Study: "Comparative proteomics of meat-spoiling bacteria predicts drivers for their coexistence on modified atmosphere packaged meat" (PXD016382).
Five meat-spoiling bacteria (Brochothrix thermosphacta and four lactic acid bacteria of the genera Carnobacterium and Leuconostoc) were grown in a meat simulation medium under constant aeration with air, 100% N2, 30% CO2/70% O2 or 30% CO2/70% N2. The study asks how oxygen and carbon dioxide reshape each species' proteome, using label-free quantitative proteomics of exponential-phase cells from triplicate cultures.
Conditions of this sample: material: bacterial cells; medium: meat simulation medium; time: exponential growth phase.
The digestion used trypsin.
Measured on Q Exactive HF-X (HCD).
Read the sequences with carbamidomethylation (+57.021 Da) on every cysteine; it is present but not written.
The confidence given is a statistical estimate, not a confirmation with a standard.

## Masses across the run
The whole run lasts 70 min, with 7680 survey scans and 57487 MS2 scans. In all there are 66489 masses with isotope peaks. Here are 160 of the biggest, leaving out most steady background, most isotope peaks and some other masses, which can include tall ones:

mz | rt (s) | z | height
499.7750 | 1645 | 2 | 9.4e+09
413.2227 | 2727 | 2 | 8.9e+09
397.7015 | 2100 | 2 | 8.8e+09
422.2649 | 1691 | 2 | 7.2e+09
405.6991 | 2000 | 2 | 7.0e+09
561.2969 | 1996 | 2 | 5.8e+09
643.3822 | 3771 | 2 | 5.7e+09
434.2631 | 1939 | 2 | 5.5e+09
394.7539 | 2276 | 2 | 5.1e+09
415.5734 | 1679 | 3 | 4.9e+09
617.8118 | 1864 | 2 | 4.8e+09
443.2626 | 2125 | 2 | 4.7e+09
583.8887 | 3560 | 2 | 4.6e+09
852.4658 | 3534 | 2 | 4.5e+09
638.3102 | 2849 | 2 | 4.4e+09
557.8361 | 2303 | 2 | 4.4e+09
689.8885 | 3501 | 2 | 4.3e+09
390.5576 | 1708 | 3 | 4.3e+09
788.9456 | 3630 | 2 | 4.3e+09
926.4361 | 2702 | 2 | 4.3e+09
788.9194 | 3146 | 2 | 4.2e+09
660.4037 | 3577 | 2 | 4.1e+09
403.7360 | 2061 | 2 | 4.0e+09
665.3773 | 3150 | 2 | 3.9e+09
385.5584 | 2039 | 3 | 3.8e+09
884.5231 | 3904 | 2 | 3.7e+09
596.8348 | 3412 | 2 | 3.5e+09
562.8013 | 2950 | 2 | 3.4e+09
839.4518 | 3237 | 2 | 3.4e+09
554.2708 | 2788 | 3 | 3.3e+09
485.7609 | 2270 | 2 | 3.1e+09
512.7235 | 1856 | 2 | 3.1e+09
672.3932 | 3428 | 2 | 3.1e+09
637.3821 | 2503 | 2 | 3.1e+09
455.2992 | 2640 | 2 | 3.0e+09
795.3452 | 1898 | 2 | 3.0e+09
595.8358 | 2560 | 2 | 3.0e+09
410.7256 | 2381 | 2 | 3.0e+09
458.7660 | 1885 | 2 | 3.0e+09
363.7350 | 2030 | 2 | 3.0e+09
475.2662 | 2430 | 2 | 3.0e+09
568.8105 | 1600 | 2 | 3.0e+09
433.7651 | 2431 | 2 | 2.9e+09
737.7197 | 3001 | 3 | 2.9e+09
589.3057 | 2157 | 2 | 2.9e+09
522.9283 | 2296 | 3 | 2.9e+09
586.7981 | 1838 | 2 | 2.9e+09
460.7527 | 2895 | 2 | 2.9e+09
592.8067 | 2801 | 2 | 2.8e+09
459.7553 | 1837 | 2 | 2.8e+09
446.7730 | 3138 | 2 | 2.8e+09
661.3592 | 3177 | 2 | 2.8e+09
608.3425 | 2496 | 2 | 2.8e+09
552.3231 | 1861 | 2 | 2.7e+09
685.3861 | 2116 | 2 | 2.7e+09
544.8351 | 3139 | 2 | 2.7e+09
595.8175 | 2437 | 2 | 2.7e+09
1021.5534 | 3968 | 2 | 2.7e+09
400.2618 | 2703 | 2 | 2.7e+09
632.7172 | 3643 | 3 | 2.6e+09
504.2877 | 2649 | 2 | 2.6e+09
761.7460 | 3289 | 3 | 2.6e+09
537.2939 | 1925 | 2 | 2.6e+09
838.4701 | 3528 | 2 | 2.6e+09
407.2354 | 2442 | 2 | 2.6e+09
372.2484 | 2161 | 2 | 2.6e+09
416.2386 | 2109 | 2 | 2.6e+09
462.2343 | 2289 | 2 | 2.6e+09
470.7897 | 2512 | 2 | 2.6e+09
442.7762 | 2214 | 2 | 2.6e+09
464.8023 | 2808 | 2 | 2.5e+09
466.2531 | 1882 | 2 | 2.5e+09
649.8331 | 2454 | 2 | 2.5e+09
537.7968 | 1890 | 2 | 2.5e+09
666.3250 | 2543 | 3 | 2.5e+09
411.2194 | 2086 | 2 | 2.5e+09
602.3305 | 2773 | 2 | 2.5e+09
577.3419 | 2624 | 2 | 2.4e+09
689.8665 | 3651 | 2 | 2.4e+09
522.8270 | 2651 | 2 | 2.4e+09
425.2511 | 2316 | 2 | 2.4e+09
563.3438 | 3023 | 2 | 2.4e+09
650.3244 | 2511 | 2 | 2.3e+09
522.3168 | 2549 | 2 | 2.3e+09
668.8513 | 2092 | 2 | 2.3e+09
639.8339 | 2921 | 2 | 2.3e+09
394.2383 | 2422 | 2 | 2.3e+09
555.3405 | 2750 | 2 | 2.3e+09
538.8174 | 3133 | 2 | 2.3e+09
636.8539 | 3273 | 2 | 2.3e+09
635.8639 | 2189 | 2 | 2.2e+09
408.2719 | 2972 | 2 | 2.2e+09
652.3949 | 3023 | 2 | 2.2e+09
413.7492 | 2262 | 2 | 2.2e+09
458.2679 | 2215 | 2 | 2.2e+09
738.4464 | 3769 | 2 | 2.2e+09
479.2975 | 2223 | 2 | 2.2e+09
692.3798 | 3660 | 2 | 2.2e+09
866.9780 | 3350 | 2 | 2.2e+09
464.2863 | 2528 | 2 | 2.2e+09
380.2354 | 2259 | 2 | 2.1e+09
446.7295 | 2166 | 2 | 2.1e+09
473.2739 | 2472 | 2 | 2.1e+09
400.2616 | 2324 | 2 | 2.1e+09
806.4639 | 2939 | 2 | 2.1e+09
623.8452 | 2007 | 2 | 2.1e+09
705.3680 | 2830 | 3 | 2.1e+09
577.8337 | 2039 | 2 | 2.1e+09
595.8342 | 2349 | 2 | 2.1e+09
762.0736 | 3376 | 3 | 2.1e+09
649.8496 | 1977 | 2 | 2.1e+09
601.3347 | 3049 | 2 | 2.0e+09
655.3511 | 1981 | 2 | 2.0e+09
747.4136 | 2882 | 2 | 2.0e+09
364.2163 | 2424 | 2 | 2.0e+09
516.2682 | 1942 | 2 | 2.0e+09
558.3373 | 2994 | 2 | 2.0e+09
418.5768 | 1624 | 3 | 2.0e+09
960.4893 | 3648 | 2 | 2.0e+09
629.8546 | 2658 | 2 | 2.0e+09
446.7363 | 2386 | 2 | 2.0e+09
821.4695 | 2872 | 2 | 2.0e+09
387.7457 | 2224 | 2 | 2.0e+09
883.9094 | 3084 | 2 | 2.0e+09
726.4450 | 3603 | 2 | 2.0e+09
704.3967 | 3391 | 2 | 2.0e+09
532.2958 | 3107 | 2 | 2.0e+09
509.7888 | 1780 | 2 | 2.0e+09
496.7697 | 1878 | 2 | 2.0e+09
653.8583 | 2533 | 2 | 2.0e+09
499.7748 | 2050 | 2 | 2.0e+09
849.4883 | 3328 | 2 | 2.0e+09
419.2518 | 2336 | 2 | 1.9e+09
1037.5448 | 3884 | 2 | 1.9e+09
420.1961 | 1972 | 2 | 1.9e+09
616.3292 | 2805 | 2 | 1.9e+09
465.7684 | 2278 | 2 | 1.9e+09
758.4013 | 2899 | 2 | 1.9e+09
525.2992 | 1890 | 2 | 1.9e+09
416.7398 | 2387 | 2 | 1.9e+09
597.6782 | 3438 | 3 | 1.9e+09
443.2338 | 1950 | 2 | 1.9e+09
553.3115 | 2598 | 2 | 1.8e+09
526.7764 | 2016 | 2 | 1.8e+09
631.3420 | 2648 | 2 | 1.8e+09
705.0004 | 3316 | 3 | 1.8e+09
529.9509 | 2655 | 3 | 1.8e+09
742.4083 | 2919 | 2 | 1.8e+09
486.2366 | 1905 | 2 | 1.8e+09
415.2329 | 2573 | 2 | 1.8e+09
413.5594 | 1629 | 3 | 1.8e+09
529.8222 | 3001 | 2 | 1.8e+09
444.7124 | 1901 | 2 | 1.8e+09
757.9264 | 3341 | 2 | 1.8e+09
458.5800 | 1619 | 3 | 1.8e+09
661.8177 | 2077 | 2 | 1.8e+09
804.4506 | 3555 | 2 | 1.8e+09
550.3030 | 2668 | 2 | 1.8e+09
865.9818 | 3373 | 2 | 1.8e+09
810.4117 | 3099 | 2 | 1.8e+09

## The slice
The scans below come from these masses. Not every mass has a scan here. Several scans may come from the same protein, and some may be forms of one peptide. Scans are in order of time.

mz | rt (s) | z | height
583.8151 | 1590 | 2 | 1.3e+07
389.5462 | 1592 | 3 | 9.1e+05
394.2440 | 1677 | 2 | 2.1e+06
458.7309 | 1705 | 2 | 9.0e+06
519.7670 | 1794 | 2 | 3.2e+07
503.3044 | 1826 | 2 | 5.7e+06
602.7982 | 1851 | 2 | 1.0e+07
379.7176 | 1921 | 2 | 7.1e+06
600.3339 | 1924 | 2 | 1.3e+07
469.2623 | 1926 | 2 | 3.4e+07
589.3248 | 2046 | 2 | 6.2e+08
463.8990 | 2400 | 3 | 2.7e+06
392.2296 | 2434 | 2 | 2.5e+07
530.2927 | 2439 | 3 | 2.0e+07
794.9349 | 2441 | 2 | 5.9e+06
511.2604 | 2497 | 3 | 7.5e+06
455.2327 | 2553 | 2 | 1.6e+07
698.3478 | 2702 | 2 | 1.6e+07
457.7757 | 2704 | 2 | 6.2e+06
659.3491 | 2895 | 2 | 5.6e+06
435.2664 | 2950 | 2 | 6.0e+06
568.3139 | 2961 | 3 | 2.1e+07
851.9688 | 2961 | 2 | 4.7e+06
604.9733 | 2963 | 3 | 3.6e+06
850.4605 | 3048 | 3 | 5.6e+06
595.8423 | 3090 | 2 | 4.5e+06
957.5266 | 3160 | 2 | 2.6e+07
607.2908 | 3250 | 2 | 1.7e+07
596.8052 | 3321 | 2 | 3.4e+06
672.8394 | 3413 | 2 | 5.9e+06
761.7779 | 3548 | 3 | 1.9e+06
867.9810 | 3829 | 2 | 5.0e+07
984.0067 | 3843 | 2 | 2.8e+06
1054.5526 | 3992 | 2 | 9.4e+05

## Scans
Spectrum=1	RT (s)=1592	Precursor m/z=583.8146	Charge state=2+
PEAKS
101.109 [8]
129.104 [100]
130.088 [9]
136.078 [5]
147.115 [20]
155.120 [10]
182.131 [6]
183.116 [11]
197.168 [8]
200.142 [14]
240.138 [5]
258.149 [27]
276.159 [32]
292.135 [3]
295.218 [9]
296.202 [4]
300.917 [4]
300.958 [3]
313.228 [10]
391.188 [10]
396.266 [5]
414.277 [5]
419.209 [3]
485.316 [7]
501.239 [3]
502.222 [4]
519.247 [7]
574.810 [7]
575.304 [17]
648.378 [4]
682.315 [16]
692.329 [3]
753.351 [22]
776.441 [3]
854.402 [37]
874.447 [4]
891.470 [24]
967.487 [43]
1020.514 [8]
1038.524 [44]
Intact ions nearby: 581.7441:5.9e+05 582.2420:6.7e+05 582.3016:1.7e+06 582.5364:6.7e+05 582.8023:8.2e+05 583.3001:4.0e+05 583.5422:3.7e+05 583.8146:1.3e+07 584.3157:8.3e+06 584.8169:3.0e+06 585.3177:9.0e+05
Fragment matches:
147.115 → y1
276.159 → y2
391.188 → y3
519.247 → y4
682.315 → y5
753.351 → y6
854.402 → y7
967.487 → y8
1038.524 → y9
200.142 → b2
313.228 → b3
414.277 → b4
485.316 → b5
648.378 → b6
776.441 → b7
891.470 → b8
1020.514 → b9
129.104 → y1-H2O
130.088 → y1-NH3
258.149 → y2-H2O
501.239 → y4-H2O
502.222 → y4-NH3
182.131 → b2-H2O
183.116 → b2-NH3
295.218 → b3-H2O
296.202 → b3-NH3
396.266 → b4-H2O
874.447 → b8-NH3
101.109 → a1
574.810 → p-H2O++
575.304 → p-NH3++
292.135 → internal YQ
136.078 → imm. Y
Candidate: KALTAYQDEK [confident]

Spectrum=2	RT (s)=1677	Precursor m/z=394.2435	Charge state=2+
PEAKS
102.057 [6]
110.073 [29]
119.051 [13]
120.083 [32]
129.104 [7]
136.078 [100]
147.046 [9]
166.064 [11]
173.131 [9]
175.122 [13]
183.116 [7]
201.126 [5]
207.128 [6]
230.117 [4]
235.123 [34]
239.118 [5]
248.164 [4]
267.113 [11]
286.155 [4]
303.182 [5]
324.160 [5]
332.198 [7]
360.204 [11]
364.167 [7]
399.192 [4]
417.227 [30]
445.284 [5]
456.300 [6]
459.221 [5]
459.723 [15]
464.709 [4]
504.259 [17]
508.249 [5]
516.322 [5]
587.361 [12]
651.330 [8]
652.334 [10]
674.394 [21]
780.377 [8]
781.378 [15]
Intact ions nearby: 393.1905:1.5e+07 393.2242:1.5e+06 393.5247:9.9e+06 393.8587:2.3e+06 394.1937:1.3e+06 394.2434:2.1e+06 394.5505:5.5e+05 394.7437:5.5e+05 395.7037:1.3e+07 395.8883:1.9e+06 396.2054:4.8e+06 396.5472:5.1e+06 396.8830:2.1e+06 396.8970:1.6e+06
Fragment matches:
332.198 → y3
445.284 → y4
516.322 → y5
587.361 → y6
674.394 → y7
201.126 → b2
129.104 → y1-H2O
183.116 → b2-H2O
173.131 → a2
Candidate: ISAAIQGK [fairly confident]
Likely also present: YPHEFSGGQR (3+, m/z 393.19): y1 175.122, y2 303.182, y3 360.204, y4 417.227, y5 504.259, y6 651.330, y7 780.377

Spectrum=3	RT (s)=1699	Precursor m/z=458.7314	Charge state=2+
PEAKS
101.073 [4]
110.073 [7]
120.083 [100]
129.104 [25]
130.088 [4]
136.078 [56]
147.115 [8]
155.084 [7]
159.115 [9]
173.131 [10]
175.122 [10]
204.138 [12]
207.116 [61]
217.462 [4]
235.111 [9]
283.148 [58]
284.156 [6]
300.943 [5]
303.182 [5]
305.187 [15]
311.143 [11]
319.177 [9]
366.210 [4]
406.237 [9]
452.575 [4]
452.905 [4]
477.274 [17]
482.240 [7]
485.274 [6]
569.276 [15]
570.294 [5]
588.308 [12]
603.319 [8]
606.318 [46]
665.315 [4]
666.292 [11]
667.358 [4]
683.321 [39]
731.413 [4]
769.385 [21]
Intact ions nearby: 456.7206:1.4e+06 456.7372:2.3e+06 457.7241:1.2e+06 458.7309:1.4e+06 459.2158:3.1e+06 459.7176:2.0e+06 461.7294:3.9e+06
Fragment matches:
147.115 → y1
204.138 → y2
305.187 → y3
406.237 → y4
477.274 → y5
606.318 → y6
769.385 → y7
311.143 → b2
129.104 → y1-H2O
130.088 → y1-NH3
588.308 → y6-H2O
283.148 → a2
120.083 → imm. F
136.078 → imm. Y
Candidate: FYEATTGK [confident]
Likely also present: SFNSYGSR (2+, m/z 459.21): y1 175.122, b2 235.111, y3 319.177, y4 482.240, y5 569.276, y6 683.321

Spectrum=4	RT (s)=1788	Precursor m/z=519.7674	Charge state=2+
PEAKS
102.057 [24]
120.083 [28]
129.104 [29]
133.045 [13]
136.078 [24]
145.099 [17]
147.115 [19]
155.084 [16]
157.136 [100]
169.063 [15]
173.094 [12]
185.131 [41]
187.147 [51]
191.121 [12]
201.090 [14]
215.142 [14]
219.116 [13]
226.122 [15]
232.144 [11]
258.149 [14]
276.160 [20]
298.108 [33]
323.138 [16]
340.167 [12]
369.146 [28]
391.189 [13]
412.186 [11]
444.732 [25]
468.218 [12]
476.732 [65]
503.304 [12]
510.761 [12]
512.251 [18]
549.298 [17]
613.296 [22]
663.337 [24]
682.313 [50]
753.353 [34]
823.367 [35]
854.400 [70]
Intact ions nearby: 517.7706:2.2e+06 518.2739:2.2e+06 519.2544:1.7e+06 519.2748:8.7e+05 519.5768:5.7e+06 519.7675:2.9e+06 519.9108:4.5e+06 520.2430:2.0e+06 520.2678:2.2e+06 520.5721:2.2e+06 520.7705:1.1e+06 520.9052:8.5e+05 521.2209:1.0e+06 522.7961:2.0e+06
Against scan 1, this peptide measures about 128.09 Da lighter. The peaks in common include that scan's y1, y2, y3, y5, y6 and y7. Moved by the same mass: that scan's b3 to 185.131 (b2 here).
Fragment matches:
147.115 → y1
276.160 → y2
391.189 → y3
682.313 → y5
753.353 → y6
854.400 → y7
185.131 → b2
129.104 → y1-H2O
258.149 → y2-H2O
157.136 → a2
510.761 → p-H2O++
102.057 → imm. E
136.078 → imm. Y
Candidate: ALTAYQDEK [confident]

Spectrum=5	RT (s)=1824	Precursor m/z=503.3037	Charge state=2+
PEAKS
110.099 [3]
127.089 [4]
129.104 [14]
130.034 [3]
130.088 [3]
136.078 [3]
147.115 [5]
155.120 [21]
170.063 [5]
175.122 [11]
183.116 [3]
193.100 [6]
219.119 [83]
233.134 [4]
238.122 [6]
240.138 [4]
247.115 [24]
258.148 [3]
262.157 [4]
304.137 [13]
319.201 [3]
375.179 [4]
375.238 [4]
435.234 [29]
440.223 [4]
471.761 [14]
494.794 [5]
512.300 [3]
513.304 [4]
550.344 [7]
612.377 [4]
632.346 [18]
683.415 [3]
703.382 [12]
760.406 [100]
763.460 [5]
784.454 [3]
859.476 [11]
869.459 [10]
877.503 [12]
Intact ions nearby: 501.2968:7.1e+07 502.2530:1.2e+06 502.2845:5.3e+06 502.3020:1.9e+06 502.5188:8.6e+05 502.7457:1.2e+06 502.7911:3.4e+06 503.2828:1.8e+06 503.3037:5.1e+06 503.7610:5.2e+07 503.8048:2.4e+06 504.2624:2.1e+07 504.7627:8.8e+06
Fragment matches:
175.122 → y1
550.344 → y4
763.460 → y6
877.503 → y7
136.078 → imm. Y
Candidate: KNNVYIVR [leaning]

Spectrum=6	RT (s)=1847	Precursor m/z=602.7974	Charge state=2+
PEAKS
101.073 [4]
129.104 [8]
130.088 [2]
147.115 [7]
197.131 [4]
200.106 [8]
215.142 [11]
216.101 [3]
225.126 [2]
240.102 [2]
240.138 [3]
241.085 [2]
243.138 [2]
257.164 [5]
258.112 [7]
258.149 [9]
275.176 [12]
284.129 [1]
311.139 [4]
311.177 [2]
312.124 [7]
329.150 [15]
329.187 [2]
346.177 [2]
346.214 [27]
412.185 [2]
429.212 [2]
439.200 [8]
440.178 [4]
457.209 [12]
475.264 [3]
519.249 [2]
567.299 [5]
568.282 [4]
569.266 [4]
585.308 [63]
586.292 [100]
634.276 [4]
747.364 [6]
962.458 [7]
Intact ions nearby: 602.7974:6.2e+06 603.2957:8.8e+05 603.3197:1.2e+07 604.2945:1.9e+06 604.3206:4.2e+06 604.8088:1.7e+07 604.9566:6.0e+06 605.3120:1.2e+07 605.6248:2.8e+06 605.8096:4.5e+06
Fragment matches:
147.115 → y1
275.176 → y2
519.249 → y4
634.276 → y5
747.364 → y6
962.458 → y8
243.138 → b2
129.104 → y1-H2O
130.088 → y1-NH3
257.164 → y2-H2O
258.149 → y2-NH3
429.212 → y7-H2O++
225.126 → b2-H2O
215.142 → a2
101.073 → imm. Q
Candidate: EISQLDDEQK [confident]

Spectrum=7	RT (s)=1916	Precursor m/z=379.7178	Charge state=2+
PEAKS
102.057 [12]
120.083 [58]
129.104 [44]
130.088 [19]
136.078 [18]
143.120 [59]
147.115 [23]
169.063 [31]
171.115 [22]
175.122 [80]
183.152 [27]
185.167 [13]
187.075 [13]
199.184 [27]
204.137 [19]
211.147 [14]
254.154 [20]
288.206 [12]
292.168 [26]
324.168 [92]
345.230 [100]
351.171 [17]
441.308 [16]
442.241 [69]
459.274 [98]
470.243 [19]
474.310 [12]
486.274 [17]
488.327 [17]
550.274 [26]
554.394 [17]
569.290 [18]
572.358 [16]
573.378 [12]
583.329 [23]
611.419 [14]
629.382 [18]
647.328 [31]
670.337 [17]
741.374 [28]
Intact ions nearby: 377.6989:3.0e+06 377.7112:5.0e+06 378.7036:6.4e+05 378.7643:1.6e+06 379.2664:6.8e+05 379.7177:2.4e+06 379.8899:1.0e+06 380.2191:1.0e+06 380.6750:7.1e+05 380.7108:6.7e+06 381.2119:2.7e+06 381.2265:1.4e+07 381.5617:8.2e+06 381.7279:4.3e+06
Fragment matches:
175.122 → y1
288.206 → y2
345.230 → y3
459.274 → y4
572.358 → y5
629.382 → y6
187.075 → b2
169.063 → b2-H2O
102.057 → a1
Candidate: EGLNGIR [confident]

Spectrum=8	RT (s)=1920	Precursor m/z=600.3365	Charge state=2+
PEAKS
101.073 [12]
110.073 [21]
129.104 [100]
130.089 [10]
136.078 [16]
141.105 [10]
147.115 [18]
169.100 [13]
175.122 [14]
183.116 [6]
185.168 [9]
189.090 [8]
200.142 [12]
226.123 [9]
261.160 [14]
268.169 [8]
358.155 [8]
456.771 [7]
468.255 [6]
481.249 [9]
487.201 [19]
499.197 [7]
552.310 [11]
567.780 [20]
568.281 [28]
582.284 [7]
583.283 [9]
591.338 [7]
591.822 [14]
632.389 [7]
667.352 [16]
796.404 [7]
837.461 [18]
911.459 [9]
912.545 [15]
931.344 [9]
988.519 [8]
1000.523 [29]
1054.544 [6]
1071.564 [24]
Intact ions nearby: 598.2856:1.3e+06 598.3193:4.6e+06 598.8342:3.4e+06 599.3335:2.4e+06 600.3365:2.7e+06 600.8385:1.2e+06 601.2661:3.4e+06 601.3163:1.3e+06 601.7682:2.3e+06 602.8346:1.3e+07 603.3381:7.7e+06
Fragment matches:
147.115 → y1
261.160 → y2
481.249 → y4
568.281 → y5
667.352 → y6
837.461 → y8
1000.523 → y9
1071.564 → y10
200.142 → b2
632.389 → b6
129.104 → y1-H2O
130.089 → y1-NH3
1054.544 → y10-NH3
183.116 → b2-NH3
591.822 → p-NH3++
136.078 → imm. Y
Candidate: KAYGIVSGYNK [confident]

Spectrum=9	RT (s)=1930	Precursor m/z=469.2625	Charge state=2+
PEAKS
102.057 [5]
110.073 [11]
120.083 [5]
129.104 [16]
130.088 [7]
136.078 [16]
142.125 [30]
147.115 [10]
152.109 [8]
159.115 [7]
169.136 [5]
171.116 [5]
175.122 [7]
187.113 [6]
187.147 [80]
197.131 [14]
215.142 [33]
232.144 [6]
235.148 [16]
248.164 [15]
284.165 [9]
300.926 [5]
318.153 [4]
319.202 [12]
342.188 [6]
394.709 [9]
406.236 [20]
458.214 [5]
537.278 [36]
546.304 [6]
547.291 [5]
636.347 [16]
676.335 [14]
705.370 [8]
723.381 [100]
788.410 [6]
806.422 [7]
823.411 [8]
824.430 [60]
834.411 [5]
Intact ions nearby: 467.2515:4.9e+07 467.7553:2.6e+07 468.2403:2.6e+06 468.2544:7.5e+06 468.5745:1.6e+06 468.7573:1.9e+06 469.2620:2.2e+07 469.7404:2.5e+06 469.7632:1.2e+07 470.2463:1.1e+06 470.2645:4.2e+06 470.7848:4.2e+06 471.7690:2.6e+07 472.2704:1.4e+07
Fragment matches:
147.115 → y1
248.164 → y2
319.202 → y3
406.236 → y4
537.278 → y5
636.347 → y6
723.381 → y7
824.430 → y8
215.142 → b2
129.104 → y1-H2O
130.088 → y1-NH3
705.370 → y7-H2O
806.422 → y8-H2O
197.131 → b2-H2O
284.165 → b3-H2O
187.147 → a2
318.153 → internal SVM
Candidate: ITSVMSATK [confident]

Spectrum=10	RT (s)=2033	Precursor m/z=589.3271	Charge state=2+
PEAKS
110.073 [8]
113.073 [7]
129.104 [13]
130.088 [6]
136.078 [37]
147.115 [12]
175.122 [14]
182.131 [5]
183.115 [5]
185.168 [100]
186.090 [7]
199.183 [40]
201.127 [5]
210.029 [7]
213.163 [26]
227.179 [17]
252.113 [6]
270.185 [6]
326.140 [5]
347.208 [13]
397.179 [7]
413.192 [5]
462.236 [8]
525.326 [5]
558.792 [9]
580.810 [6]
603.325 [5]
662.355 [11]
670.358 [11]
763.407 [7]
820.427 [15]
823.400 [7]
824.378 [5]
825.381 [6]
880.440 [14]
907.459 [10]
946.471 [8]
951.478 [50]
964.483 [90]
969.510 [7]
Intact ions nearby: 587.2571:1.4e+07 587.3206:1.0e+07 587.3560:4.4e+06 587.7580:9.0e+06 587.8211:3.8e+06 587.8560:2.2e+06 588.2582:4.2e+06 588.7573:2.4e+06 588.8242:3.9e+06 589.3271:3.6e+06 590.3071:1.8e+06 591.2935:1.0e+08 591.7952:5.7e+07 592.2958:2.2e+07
Fragment matches:
175.122 → y1
603.325 → y6
880.440 → y9
951.478 → y10
227.179 → b2
199.183 → a2
580.810 → p-NH3++
186.090 → internal AGG
136.078 → imm. Y
Candidate: IIAGGYNGSVAR [fairly confident]
Likely also present: VIGSGTSLDTAR (2+, m/z 588.82): b2 213.163, b3 270.185, y3 347.208, y4 462.236, y6 662.355, y7 763.407, y8 820.427, y9 907.459, y10 964.483

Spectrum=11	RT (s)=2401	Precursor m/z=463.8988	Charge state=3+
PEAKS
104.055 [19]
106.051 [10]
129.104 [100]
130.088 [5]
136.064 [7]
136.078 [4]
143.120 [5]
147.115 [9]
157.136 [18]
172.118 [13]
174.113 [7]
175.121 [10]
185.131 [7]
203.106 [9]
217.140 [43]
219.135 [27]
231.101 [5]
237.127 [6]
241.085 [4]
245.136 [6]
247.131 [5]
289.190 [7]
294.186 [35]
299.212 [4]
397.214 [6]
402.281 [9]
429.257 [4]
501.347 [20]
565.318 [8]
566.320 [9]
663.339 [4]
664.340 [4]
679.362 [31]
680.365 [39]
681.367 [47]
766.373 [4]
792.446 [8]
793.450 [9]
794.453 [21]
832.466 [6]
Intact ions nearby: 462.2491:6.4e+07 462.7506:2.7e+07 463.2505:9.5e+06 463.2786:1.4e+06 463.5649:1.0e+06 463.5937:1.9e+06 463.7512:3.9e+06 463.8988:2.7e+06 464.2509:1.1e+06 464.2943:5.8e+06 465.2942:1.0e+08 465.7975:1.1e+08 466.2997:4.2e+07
Fragment matches:
147.115 → y1
766.373 → y6
231.101 → b2
130.088 → y1-NH3
203.106 → a2
136.078 → imm. Y
Candidate: TETYKLEDFDK with an M+1 precursor [tentative]

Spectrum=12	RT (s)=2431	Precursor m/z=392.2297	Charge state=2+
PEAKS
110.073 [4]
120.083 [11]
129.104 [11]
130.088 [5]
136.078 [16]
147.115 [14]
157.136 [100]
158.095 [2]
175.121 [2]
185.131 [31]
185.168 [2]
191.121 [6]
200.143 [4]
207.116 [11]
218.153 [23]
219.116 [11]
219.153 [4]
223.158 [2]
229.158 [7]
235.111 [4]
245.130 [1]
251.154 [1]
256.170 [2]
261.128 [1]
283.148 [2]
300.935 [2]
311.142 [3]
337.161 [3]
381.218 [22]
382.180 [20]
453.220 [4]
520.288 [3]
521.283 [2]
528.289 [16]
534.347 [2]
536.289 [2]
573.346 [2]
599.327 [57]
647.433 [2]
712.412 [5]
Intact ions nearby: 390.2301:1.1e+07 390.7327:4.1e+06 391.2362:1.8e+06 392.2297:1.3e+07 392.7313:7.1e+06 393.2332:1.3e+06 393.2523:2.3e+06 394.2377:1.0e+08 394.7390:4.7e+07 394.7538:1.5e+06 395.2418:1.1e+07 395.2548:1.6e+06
Fragment matches:
147.115 → y1
218.153 → y2
381.218 → y3
528.289 → y4
599.327 → y5
712.412 → y6
185.131 → b2
256.170 → b3
129.104 → y1-H2O
130.088 → y1-NH3
200.143 → y2-H2O
157.136 → a2
191.121 → internal AF-CO
207.116 → internal YA-CO
219.116 → internal AF
235.111 → internal YA
283.148 → internal FY-CO
311.142 → internal FY
382.180 → internal AFY
453.220 → internal AFYA
120.083 → imm. F
136.078 → imm. Y
Candidate: ALAFYAK [confident]

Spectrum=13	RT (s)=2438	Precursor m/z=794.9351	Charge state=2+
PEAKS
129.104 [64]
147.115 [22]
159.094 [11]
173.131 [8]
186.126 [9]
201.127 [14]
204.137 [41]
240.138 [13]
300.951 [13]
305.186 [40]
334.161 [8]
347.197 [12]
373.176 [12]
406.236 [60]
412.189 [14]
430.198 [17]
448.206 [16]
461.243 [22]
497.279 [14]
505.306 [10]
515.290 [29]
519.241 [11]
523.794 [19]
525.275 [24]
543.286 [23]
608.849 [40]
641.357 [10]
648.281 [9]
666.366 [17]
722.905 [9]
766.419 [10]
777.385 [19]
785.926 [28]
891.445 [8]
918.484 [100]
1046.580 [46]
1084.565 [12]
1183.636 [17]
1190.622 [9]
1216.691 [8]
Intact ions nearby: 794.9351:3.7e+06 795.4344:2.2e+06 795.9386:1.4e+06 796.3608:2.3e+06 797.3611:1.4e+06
Fragment matches:
147.115 → y1
204.137 → y2
305.186 → y3
406.236 → y4
505.306 → y5
918.484 → y9
1046.580 → y10
523.794 → y10++
1216.691 → y12
608.849 → y12++
666.366 → y13++
722.905 → y14++
766.419 → y15++
373.176 → b4
430.198 → b5
543.286 → b6
1084.565 → b11
1183.636 → b12
129.104 → y1-H2O
186.126 → y2-H2O
240.138 → b3-H2O
412.189 → b5-H2O
525.275 → b6-H2O
515.290 → a6
785.926 → p-H2O++
173.131 → internal SL-CO
201.127 → internal SL
Candidate: GSLDGIKPNMAVTTGK [confident]

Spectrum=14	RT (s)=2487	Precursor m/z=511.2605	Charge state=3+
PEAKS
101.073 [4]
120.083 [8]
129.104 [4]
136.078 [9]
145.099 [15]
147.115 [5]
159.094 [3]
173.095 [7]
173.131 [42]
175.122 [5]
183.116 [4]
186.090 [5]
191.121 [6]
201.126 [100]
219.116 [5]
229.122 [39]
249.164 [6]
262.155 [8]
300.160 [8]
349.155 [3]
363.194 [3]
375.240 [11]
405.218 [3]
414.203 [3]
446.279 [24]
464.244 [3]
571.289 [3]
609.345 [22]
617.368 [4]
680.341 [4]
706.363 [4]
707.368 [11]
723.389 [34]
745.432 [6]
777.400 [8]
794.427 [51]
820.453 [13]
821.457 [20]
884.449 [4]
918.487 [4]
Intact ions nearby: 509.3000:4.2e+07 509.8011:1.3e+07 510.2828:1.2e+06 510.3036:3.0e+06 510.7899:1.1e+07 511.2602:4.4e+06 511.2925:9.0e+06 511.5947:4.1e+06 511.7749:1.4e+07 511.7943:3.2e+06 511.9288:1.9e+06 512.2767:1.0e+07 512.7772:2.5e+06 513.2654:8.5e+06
Fragment matches:
147.115 → y1
884.449 → y7
571.289 → y9++
680.341 → y11++
173.095 → b2
129.104 → y1-H2O
145.099 → a2
120.083 → imm. F
136.078 → imm. Y
159.094 → imm. W
Candidate: TAAFAWDKTETYK [fairly confident]
Likely also present: DLANYAISR (2+, m/z 511.77): y1 175.122, b2 229.122, y2 262.155, b3 300.160, y3 375.240, b4 414.203, y4 446.279, y5 609.345, y6 723.389, y7 794.427

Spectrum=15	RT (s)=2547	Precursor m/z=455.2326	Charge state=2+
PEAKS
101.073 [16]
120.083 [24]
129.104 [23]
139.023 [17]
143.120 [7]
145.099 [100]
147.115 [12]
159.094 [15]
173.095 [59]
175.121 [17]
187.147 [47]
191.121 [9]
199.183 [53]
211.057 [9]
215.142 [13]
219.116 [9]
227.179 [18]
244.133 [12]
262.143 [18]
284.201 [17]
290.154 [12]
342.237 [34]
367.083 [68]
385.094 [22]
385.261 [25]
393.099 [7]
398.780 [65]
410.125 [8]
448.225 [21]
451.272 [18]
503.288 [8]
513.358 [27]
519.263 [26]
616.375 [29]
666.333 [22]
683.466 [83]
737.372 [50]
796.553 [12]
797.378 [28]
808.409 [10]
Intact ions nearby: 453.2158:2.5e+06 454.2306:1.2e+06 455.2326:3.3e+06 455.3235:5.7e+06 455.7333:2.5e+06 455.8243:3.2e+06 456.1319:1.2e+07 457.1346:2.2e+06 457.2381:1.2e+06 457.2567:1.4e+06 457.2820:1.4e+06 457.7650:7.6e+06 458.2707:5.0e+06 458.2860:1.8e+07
Against scan 14, the neutral mass is about 622.31 Da lighter. Recurring here: that scan's b2 and y1. Shifted by that mass: that scan's y7 to 262.143 (y2 here).
Fragment matches:
147.115 → y1
262.143 → y2
448.225 → y3
519.263 → y4
666.333 → y5
737.372 → y6
808.409 → y7
173.095 → b2
244.133 → b3
129.104 → y1-H2O
145.099 → a2
290.154 → internal AAF
120.083 → imm. F
159.094 → imm. W
Candidate: TAAFAWDK [confident]
Likely also present: ILGIKPLR (2+, m/z 455.32): y1 175.121, b2 227.179, b3 284.201, y3 385.261, y4 513.358, y6 683.466, y7 796.553

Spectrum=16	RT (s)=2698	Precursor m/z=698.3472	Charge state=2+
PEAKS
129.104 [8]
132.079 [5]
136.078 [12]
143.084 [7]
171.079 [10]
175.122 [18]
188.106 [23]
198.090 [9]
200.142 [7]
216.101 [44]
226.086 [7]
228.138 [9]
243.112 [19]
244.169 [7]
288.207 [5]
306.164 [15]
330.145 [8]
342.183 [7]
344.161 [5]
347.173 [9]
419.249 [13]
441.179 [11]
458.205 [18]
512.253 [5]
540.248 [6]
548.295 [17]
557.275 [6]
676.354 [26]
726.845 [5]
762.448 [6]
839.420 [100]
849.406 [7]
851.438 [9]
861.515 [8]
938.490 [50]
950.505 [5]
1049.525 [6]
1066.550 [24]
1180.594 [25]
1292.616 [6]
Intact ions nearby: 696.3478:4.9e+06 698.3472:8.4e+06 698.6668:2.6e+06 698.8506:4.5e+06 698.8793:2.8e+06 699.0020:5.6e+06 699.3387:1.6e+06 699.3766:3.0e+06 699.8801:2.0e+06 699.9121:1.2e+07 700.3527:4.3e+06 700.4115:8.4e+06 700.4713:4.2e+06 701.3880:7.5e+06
Fragment matches:
175.122 → y1
306.164 → y2
419.249 → y3
548.295 → y4
676.354 → y5
839.420 → y6
938.490 → y7
1066.550 → y8
1180.594 → y9
216.101 → b2
330.145 → b3
458.205 → b4
557.275 → b5
1049.525 → y8-NH3
198.090 → b2-H2O
441.179 → b4-NH3
540.248 → b5-NH3
188.106 → a2
200.142 → internal QV-CO
228.138 → internal QV
243.112 → internal NQ
342.183 → internal NQV
344.161 → internal TNQ
136.078 → imm. Y
Candidate: NTNQVYQEIMR [confident]

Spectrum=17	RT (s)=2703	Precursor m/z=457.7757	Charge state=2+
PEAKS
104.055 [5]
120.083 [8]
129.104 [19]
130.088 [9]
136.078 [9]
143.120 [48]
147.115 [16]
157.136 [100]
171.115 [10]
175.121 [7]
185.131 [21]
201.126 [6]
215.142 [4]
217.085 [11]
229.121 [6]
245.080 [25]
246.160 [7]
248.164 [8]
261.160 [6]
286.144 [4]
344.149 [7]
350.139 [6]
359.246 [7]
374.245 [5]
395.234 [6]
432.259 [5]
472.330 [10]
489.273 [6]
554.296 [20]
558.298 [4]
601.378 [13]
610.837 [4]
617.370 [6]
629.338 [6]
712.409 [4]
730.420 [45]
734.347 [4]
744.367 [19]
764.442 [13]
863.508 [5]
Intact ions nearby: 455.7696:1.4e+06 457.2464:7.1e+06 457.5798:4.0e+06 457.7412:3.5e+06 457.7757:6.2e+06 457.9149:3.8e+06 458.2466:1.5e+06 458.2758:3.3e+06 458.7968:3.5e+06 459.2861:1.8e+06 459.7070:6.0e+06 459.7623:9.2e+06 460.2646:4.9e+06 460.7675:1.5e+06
Fragment matches:
175.121 → y1
246.160 → y2
359.246 → y3
472.330 → y4
601.378 → y5
730.420 → y6
185.131 → b2
712.409 → y6-H2O
157.136 → a2
Candidate: AIEELLAR [confident]

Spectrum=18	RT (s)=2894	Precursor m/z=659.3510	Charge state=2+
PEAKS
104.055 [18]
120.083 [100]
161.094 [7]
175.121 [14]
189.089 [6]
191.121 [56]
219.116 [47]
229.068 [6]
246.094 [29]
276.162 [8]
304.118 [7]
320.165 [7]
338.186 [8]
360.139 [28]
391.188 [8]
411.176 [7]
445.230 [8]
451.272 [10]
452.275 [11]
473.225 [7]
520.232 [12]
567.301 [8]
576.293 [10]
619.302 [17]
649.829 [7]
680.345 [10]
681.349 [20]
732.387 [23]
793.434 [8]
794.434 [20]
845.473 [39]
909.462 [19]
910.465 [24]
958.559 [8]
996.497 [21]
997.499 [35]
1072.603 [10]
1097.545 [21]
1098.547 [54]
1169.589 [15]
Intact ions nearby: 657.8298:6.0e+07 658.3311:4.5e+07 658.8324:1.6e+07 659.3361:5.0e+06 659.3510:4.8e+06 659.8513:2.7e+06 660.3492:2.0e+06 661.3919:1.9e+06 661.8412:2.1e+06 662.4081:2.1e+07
Fragment matches:
276.162 → y2
391.188 → y3
520.232 → y4
619.302 → y5
732.387 → y6
845.473 → y7
958.559 → y8
1072.603 → y9
246.094 → b2
360.139 → b3
473.225 → b4
229.068 → b2-NH3
445.230 → a4
104.055 → imm. M
Candidate: MNNILLVEDEK [confident]
Likely also present: FATSDLNDLYR (2+, m/z 657.83): y1 175.121, b2 219.116, b3 320.165, y2 338.186, y3 451.272, y5 680.345, y6 793.434

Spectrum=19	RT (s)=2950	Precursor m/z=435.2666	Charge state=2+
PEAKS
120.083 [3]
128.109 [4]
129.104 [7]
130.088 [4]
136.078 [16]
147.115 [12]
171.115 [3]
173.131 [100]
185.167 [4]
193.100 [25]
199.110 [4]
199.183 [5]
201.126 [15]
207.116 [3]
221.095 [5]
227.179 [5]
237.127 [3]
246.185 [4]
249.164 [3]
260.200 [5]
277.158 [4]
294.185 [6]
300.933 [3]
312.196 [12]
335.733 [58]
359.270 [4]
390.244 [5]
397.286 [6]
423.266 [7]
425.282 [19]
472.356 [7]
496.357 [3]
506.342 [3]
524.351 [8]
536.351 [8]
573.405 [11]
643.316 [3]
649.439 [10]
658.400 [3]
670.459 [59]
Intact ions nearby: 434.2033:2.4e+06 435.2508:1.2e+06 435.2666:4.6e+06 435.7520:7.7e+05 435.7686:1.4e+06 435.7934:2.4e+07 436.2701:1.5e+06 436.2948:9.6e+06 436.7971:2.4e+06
Fragment matches:
147.115 → y1
260.200 → y2
423.266 → y3
536.351 → y4
649.439 → y5
221.095 → b2
129.104 → y1-H2O
130.088 → y1-NH3
193.100 → a2
136.078 → imm. Y
Candidate: GYIIYLK [confident]

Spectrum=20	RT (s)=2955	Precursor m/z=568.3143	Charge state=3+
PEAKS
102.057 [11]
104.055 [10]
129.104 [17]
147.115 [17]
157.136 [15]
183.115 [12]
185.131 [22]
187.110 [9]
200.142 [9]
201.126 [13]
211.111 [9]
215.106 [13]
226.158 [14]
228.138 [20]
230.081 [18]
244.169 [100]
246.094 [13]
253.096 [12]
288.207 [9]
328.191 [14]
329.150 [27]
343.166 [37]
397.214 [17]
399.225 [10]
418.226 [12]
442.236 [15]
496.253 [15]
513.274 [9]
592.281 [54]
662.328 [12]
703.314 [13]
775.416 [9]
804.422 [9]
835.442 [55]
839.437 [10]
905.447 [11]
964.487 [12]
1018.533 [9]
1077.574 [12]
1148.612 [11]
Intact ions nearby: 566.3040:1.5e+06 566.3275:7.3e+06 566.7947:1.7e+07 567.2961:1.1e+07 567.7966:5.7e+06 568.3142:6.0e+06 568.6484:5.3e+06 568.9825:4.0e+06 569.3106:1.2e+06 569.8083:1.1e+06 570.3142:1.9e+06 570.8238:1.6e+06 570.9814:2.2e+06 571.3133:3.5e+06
Fragment matches:
147.115 → y1
244.169 → y2
496.253 → y4
835.442 → y7
418.226 → y7++
964.487 → y8
1077.574 → y9
1148.612 → y10
228.138 → b2
343.166 → b3
442.236 → b4
129.104 → y1-H2O
226.158 → y2-H2O
211.111 → b2-NH3
200.142 → a2
157.136 → internal LA-CO
185.131 → internal LA
187.110 → internal DV-CO
215.106 → internal DV
230.081 → internal ND
253.096 → internal HD
328.191 → internal DVL
329.150 → internal NDV
592.281 → internal PEIHD
102.057 → imm. E
Candidate: INDVLALEPEIHDPK [confident]

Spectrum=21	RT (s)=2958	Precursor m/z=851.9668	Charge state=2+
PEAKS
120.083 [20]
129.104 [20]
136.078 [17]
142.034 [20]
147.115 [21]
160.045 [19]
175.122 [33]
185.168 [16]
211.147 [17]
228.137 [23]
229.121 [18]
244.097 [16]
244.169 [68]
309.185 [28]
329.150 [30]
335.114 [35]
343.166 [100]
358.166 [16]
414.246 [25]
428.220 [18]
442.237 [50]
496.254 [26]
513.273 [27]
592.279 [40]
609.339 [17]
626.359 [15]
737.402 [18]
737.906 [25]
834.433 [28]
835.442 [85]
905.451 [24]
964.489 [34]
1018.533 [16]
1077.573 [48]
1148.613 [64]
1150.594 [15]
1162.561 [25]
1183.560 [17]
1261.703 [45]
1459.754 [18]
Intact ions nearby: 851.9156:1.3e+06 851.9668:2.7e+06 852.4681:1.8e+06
The same neutral mass as scan 20, in a different charge state and at about the same time. Recurring here: scan 20's b4, y1, y2, y4, y7, y8, y9 and y10.
Fragment matches:
147.115 → y1
244.169 → y2
496.254 → y4
609.339 → y5
835.442 → y7
964.489 → y8
1077.573 → y9
1148.613 → y10
1261.703 → y11
228.137 → b2
343.166 → b3
442.237 → b4
626.359 → b6
1459.754 → b13
129.104 → y1-H2O
329.150 → internal NDV
592.279 → internal PEIHD
Candidate: INDVLALEPEIHDPK [confident]

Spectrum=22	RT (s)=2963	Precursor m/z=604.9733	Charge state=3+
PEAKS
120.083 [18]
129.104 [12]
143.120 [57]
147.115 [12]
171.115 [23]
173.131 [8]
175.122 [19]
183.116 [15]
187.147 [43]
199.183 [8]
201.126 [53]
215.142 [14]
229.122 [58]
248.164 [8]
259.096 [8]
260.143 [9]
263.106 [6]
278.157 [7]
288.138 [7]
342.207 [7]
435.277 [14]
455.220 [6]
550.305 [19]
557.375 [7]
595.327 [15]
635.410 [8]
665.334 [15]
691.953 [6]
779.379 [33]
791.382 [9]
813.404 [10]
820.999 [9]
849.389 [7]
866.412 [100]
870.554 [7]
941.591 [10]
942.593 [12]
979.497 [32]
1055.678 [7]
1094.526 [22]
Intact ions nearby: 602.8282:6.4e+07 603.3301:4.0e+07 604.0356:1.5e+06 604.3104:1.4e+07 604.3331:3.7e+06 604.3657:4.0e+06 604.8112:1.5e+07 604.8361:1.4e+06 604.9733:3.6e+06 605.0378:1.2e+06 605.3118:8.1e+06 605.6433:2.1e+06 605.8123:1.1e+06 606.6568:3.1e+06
Fragment matches:
147.115 → y1
278.157 → y2
813.404 → y6
215.142 → b2
260.143 → y2-H2O
791.382 → y13-NH3++
455.220 → b4-NH3
187.147 → a2
Candidate: TIQEKDDGISYWVMK [fairly confident]

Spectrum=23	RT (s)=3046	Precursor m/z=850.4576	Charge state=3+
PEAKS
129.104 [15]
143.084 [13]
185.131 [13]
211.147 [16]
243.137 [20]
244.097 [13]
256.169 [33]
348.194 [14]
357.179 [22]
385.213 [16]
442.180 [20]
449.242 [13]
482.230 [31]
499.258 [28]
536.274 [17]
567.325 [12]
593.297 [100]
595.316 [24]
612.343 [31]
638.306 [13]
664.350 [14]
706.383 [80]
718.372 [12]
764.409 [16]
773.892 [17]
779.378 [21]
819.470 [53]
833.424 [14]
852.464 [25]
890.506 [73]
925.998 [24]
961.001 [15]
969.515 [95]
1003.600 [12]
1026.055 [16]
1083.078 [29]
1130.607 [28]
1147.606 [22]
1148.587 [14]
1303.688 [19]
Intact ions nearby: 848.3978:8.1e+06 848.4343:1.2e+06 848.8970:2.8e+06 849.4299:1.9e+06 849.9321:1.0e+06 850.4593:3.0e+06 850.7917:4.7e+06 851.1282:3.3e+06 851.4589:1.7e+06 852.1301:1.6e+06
Fragment matches:
348.194 → y4
449.242 → y5
536.274 → y6
593.297 → y7
706.383 → y8
819.470 → y9
890.506 → y10
1003.600 → y11
852.464 → y18++
925.998 → y19++
969.515 → y20++
1026.055 → y21++
1083.078 → y22++
1147.606 → y23++
143.084 → b2
256.169 → b3
385.213 → b4
499.258 → b5
612.343 → b6
1303.688 → b13
773.892 → b15++
129.104 → y1-H2O
961.001 → y20-NH3++
482.230 → b5-NH3
595.316 → b6-NH3
185.131 → internal AI
243.137 → internal IE
244.097 → internal EN
357.179 → internal IEN
Candidate: AAIENISFSANKGDQIAIIGSTGSGK [confident]

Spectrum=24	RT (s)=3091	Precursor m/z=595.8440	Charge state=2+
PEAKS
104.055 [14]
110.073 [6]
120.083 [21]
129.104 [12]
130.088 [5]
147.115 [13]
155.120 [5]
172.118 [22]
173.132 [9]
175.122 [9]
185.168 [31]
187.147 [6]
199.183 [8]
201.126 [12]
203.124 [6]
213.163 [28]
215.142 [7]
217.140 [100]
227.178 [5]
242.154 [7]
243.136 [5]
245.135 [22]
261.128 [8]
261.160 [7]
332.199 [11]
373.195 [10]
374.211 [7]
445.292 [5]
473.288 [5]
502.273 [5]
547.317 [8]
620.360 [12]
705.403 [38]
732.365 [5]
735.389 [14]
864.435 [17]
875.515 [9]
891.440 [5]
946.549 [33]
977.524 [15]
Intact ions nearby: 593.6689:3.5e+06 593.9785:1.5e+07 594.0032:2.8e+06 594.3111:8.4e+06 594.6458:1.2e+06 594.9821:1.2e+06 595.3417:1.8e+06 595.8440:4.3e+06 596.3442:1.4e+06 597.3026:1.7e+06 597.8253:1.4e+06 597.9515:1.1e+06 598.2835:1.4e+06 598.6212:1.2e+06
Fragment matches:
147.115 → y1
261.160 → y2
332.199 → y3
705.403 → y6
875.515 → y8
946.549 → y9
245.135 → b2
373.195 → b4
129.104 → y1-H2O
130.088 → y1-NH3
217.140 → a2
242.154 → internal IAG
261.128 → internal PY
374.211 → internal LPY
104.055 → imm. M
Candidate: MIAGLPYIANK [confident]

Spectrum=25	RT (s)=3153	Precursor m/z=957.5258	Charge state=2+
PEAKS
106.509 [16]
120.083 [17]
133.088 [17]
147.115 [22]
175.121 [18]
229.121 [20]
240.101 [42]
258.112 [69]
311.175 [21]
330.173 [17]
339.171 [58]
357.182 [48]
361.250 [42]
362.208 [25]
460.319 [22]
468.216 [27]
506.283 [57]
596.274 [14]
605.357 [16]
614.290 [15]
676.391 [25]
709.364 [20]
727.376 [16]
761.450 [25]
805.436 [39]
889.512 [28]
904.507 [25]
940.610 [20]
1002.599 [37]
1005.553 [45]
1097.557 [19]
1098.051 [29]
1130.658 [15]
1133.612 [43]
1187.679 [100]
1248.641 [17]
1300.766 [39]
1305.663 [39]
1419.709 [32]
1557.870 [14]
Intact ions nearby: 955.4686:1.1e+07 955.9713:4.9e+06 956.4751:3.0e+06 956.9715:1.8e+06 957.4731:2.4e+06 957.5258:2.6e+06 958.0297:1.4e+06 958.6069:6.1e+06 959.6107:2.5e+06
Fragment matches:
147.115 → y1
361.250 → y3
460.319 → y4
761.450 → y7
889.512 → y8
1002.599 → y9
1130.658 → y10
1187.679 → y11
1300.766 → y12
1557.870 → y14
258.112 → b2
357.182 → b3
614.290 → b5
727.376 → b6
240.101 → b2-H2O
339.171 → b3-H2O
468.216 → b4-H2O
596.274 → b5-H2O
709.364 → b6-H2O
229.121 → internal VE
Candidate: EQVEQLGQLQSDVVTLK [confident]
Likely also present: TSTGFNGDGATVEAVSLMR (2+, m/z 956.97): y1 175.121, y4 506.283, y5 605.357, y6 676.391, y7 805.436, y8 904.507, y9 1005.553, y11 1133.612, y12 1248.641, y13 1305.663, y14 1419.709

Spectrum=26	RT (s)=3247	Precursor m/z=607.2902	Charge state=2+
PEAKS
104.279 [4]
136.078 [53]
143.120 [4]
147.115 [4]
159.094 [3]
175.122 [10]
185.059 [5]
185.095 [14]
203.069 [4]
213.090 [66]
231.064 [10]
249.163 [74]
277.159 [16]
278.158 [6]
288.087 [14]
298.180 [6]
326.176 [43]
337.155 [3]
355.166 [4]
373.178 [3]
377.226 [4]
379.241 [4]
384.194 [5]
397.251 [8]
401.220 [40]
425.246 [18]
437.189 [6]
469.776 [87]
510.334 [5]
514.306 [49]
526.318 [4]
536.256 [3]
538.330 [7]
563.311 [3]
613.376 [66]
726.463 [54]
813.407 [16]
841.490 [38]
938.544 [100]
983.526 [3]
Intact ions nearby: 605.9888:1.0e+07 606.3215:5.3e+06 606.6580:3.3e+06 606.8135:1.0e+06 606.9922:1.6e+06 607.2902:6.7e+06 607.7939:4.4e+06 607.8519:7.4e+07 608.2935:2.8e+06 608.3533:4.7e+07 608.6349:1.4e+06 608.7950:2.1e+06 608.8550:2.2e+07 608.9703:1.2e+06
Relative to scan 22, this peptide measures about 599.33 Da lighter. Recurring here: scan 22's y1, y2 and y6.
Fragment matches:
147.115 → y1
278.158 → y2
377.226 → y3
563.311 → y4
813.407 → y6
983.526 → y8
231.064 → b2
288.087 → b3
203.069 → a2
136.078 → imm. Y
159.094 → imm. W
Candidate: DDGISYWVMK [fairly confident]

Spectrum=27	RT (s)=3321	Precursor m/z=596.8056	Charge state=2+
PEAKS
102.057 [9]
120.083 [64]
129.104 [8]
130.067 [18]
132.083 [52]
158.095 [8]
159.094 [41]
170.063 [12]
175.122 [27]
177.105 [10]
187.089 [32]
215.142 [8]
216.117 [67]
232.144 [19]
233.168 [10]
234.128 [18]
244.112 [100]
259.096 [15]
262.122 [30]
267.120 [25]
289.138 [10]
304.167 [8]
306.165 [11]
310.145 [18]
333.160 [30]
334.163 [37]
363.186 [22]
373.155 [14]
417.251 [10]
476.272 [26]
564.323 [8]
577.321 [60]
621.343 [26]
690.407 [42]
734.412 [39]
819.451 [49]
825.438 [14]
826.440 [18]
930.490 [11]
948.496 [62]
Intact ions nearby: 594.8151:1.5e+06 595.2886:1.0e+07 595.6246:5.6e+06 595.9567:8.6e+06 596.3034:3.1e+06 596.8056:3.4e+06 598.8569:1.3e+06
Fragment matches:
175.122 → y1
232.144 → y2
363.186 → y3
476.272 → y4
577.321 → y5
690.407 → y6
819.451 → y7
948.496 → y8
244.112 → b2
373.155 → b3
158.095 → y1-NH3
930.490 → y8-H2O
216.117 → a2
215.142 → internal LT
259.096 → internal EE
102.057 → imm. E
159.094 → imm. W
Candidate: GWEELTLMGR with an M+1 precursor [fairly confident]

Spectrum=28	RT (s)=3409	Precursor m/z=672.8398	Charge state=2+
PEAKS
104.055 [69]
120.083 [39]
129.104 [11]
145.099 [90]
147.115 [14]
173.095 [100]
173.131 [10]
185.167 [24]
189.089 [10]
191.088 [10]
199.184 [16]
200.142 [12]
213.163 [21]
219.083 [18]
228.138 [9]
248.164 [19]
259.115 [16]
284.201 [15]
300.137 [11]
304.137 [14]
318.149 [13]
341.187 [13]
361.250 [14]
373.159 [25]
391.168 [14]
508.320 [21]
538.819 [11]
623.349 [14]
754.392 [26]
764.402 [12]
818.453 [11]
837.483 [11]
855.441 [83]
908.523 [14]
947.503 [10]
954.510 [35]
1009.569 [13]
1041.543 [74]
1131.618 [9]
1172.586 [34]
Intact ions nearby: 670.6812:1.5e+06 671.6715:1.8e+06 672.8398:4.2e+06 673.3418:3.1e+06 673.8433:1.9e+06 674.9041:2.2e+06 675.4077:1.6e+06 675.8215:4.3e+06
Fragment matches:
147.115 → y1
248.164 → y2
361.250 → y3
508.320 → y4
623.349 → y5
754.392 → y6
855.441 → y7
954.510 → y8
1041.543 → y9
1172.586 → y10
173.095 → b2
304.137 → b3
391.168 → b4
129.104 → y1-H2O
373.159 → b4-H2O
145.099 → a2
191.088 → internal MS-CO
219.083 → internal MS
104.055 → imm. M
120.083 → imm. F
Candidate: TAMSVTMDFLTK [confident]
Likely also present: LVALEGLAFDAPK (2+, m/z 672.39): b2 213.163, b3 284.201, y8 818.453, y9 947.503, y11 1131.618

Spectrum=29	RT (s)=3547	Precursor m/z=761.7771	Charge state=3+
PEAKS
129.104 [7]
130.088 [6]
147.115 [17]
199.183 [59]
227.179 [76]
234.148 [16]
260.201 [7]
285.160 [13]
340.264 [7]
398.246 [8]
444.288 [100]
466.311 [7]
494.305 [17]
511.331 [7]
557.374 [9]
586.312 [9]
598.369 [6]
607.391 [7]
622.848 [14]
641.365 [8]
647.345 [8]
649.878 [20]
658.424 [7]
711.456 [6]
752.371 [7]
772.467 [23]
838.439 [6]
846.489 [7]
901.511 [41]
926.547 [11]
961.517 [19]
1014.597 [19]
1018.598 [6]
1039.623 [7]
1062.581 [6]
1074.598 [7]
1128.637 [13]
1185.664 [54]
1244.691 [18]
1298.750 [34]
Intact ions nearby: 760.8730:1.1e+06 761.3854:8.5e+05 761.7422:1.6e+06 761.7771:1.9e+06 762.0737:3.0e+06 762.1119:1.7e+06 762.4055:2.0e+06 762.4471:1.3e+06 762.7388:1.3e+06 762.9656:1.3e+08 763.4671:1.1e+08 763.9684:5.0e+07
Fragment matches:
147.115 → y1
260.201 → y2
1018.598 → y9
1244.691 → y11
622.848 → y11++
598.369 → b6
711.456 → b7
926.547 → b9
1039.623 → b10
129.104 → y1-H2O
130.088 → y1-NH3
Candidate: KDVLAALSQLPETTENVTLIK [fairly confident]

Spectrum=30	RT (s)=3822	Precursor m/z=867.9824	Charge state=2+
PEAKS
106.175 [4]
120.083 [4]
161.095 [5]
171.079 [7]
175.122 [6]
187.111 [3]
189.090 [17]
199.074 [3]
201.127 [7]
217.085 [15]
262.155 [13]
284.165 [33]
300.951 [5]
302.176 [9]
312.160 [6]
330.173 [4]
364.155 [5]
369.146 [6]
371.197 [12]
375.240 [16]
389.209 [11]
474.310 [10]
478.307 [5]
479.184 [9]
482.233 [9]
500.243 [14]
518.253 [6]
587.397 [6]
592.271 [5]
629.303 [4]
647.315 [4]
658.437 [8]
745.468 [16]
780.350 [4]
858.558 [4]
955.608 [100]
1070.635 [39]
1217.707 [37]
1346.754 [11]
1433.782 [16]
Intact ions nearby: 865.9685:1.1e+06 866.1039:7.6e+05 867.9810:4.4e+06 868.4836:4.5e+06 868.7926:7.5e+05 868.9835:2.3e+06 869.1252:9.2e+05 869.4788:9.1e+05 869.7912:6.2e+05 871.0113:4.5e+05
Fragment matches:
175.122 → y1
262.155 → y2
375.240 → y3
474.310 → y4
587.397 → y5
658.437 → y6
745.468 → y7
858.558 → y8
955.608 → y9
478.307 → y9++
1070.635 → y10
1217.707 → y11
1346.754 → y12
1433.782 → y13
189.090 → b2
302.176 → b3
389.209 → b4
518.253 → b5
780.350 → b7
171.079 → b2-H2O
284.165 → b3-H2O
371.197 → b4-H2O
500.243 → b5-H2O
647.315 → b6-H2O
161.095 → a2
199.074 → internal SE-H2O
201.127 → internal LS
217.085 → internal SE
312.160 → internal LSE-H2O
330.173 → internal LSE
364.155 → internal SEF
479.184 → internal SEFD
120.083 → imm. F
Candidate: STLSEFDPISALVISR [confident]

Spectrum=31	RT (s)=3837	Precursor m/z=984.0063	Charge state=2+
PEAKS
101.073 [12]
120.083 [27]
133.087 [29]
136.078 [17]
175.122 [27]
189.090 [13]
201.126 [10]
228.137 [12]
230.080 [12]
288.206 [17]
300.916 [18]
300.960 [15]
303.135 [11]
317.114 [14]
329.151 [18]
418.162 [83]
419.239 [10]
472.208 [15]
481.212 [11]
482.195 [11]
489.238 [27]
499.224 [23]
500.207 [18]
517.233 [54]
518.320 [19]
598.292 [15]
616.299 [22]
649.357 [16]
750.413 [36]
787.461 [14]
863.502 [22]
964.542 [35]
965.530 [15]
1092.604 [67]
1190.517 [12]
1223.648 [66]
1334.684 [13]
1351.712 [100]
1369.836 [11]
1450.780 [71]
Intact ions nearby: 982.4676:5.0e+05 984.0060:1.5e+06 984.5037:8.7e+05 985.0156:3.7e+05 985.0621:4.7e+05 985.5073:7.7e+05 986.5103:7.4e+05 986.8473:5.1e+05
Fragment matches:
175.122 → y1
288.206 → y2
518.320 → y4
649.357 → y5
750.413 → y6
863.502 → y7
964.542 → y8
1092.604 → y9
1223.648 → y10
1351.712 → y11
1450.780 → y12
189.090 → b2
303.135 → b3
418.162 → b4
517.233 → b5
616.299 → b6
1334.684 → y11-NH3
499.224 → b5-H2O
500.207 → b5-NH3
598.292 → b6-H2O
489.238 → a5
228.137 → internal VQ
230.080 → internal ND
317.114 → internal SND
329.151 → internal NDV
101.073 → imm. Q
Candidate: TSNDVVQMQTLTMMVLR [confident]

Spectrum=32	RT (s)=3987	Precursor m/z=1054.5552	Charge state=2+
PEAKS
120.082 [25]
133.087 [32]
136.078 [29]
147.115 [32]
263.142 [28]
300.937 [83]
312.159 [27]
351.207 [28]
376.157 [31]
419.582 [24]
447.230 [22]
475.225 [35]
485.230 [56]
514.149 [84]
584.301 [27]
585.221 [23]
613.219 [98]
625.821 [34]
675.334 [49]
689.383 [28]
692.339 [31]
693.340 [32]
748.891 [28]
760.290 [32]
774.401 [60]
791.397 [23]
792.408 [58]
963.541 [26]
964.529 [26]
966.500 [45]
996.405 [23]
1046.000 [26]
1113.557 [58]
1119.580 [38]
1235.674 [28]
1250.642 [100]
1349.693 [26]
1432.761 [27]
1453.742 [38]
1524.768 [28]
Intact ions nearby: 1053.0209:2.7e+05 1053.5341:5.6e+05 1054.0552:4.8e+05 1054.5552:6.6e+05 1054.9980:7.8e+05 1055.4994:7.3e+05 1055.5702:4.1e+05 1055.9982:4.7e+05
Fragment matches:
147.115 → y1
689.383 → y7
1119.580 → y11
1432.761 → y14
376.157 → b3
475.225 → b4
675.334 → b6
447.230 → a4
136.078 → imm. Y
Candidate: YPDVSLAELGEMLSTGPISK with an M+1 precursor [tentative]

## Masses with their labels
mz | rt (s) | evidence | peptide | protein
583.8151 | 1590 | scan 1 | KALTAYQDEK | ABC transporter ATP-binding protein (A0A1D2LNX3)
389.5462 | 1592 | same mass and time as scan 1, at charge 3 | KALTAYQDEK | ABC transporter ATP-binding protein (A0A1D2LNX3)
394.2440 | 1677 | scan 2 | ISAAIQGK | mreC
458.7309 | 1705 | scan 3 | FYEATTGK | ABC transporter ATP-binding protein (A0A1D2LNX3)
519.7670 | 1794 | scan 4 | ALTAYQDEK | ABC transporter ATP-binding protein (A0A1D2LNX3)
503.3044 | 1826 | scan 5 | KNNVYIVR (uncertain) | whiA, if the peptide is right
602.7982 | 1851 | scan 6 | EISQLDDEQK | Serine aminopeptidase S33 domain-containing protein (A0A2X0QBM5)
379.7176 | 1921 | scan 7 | EGLNGIR | ABC transporter ATP-binding protein (A0A1D2LNX3)
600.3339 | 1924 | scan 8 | KAYGIVSGYNK | mreC
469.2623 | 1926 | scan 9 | ITSVMSATK | ABC transporter ATP-binding protein (A0A1D2LNX3)
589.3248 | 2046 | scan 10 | IIAGGYNGSVAR | ComE operon protein 2 (A0A291KHQ2)
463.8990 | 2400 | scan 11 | TETYKLEDFDK with an M+1 precursor (only a guess) | N-acetyltransferase (A0A291KI78), if the peptide is right
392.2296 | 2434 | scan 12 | ALAFYAK | N-acetyltransferase (A0A291KI78)
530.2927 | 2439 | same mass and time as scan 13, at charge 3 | GSLDGIKPNMAVTTGK | mreC
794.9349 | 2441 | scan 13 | GSLDGIKPNMAVTTGK | mreC
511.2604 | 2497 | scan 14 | TAAFAWDKTETYK | N-acetyltransferase (A0A291KI78)
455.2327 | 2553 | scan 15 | TAAFAWDK | N-acetyltransferase (A0A291KI78)
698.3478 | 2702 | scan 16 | NTNQVYQEIMR | ABC transporter ATP-binding protein (A0A1D2LNX3)
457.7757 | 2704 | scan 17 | AIEELLAR | ykoG
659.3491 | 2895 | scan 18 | MNNILLVEDEK | ykoG
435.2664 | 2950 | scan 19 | GYIIYLK | whiA
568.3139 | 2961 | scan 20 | INDVLALEPEIHDPK | ABC transporter ATP-binding protein (A0A1D2LNX3)
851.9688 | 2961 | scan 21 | INDVLALEPEIHDPK | ABC transporter ATP-binding protein (A0A1D2LNX3)
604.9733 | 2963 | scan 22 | TIQEKDDGISYWVMK | N-acetyltransferase (A0A291KI78)
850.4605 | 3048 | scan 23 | AAIENISFSANKGDQIAIIGSTGSGK | ABC transporter ATP-binding protein (A0A1D2LNX3)
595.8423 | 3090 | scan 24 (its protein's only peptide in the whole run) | MIAGLPYIANK | maa (rests on one peptide)
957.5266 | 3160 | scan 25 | EQVEQLGQLQSDVVTLK | mreC
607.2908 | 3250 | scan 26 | DDGISYWVMK | N-acetyltransferase (A0A291KI78)
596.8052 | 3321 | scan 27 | GWEELTLMGR with an M+1 precursor | -
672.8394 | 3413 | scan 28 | TAMSVTMDFLTK | NAD(P)H-dependent oxidoreductase (A0A1D2KBC5)
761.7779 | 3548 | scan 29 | KDVLAALSQLPETTENVTLIK | ComE operon protein 2 (A0A291KHQ2)
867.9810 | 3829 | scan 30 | STLSEFDPISALVISR | mreC
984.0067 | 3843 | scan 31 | TSNDVVQMQTLTMMVLR | ABC transporter ATP-binding protein (A0A1D2LNX3)
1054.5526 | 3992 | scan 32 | YPDVSLAELGEMLSTGPISK with an M+1 precursor (uncertain) | whiA, if the peptide is right

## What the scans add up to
- Scans 1, 3, 4, 7, 9, 16, 20, 21, 23 and 31: 9 peptides of ABC transporter ATP-binding protein (CNY62_03795, A0A1D2LNX3). These scans cover residues 116-132, 197-203, 306-320, 346-371, 381-388, 509-518, 527-535 and 555-565 of its 574 residues.
- Scans 2, 8, 13, 25 and 30: 5 peptides of Cell shape-determining protein MreC (mreC, A0A1D2KDT8). These scans cover residues 81-97, 111-126, 140-155, 183-190 and 194-204 of its 283 residues.
- Scans 10 and 29: 2 peptides of ComE operon protein 2 (BTBSAS_110022, A0A291KHQ2). These scans cover residues 38-49 and 155-175 of its 181 residues.
- Scans 12, 14, 15, 22 and 26: 5 peptides of N-acetyltransferase (CNY62_09515, A0A291KI78). These scans cover residues 24-36, 112-118 and 124-138 of its 141 residues. Scan 11 may belong here too.
- Scans 17 and 18: 2 peptides of DNA-binding response regulator (ykoG, A0A1D2KQA7). These scans cover residues 1-11 and 105-112 of its 227 residues.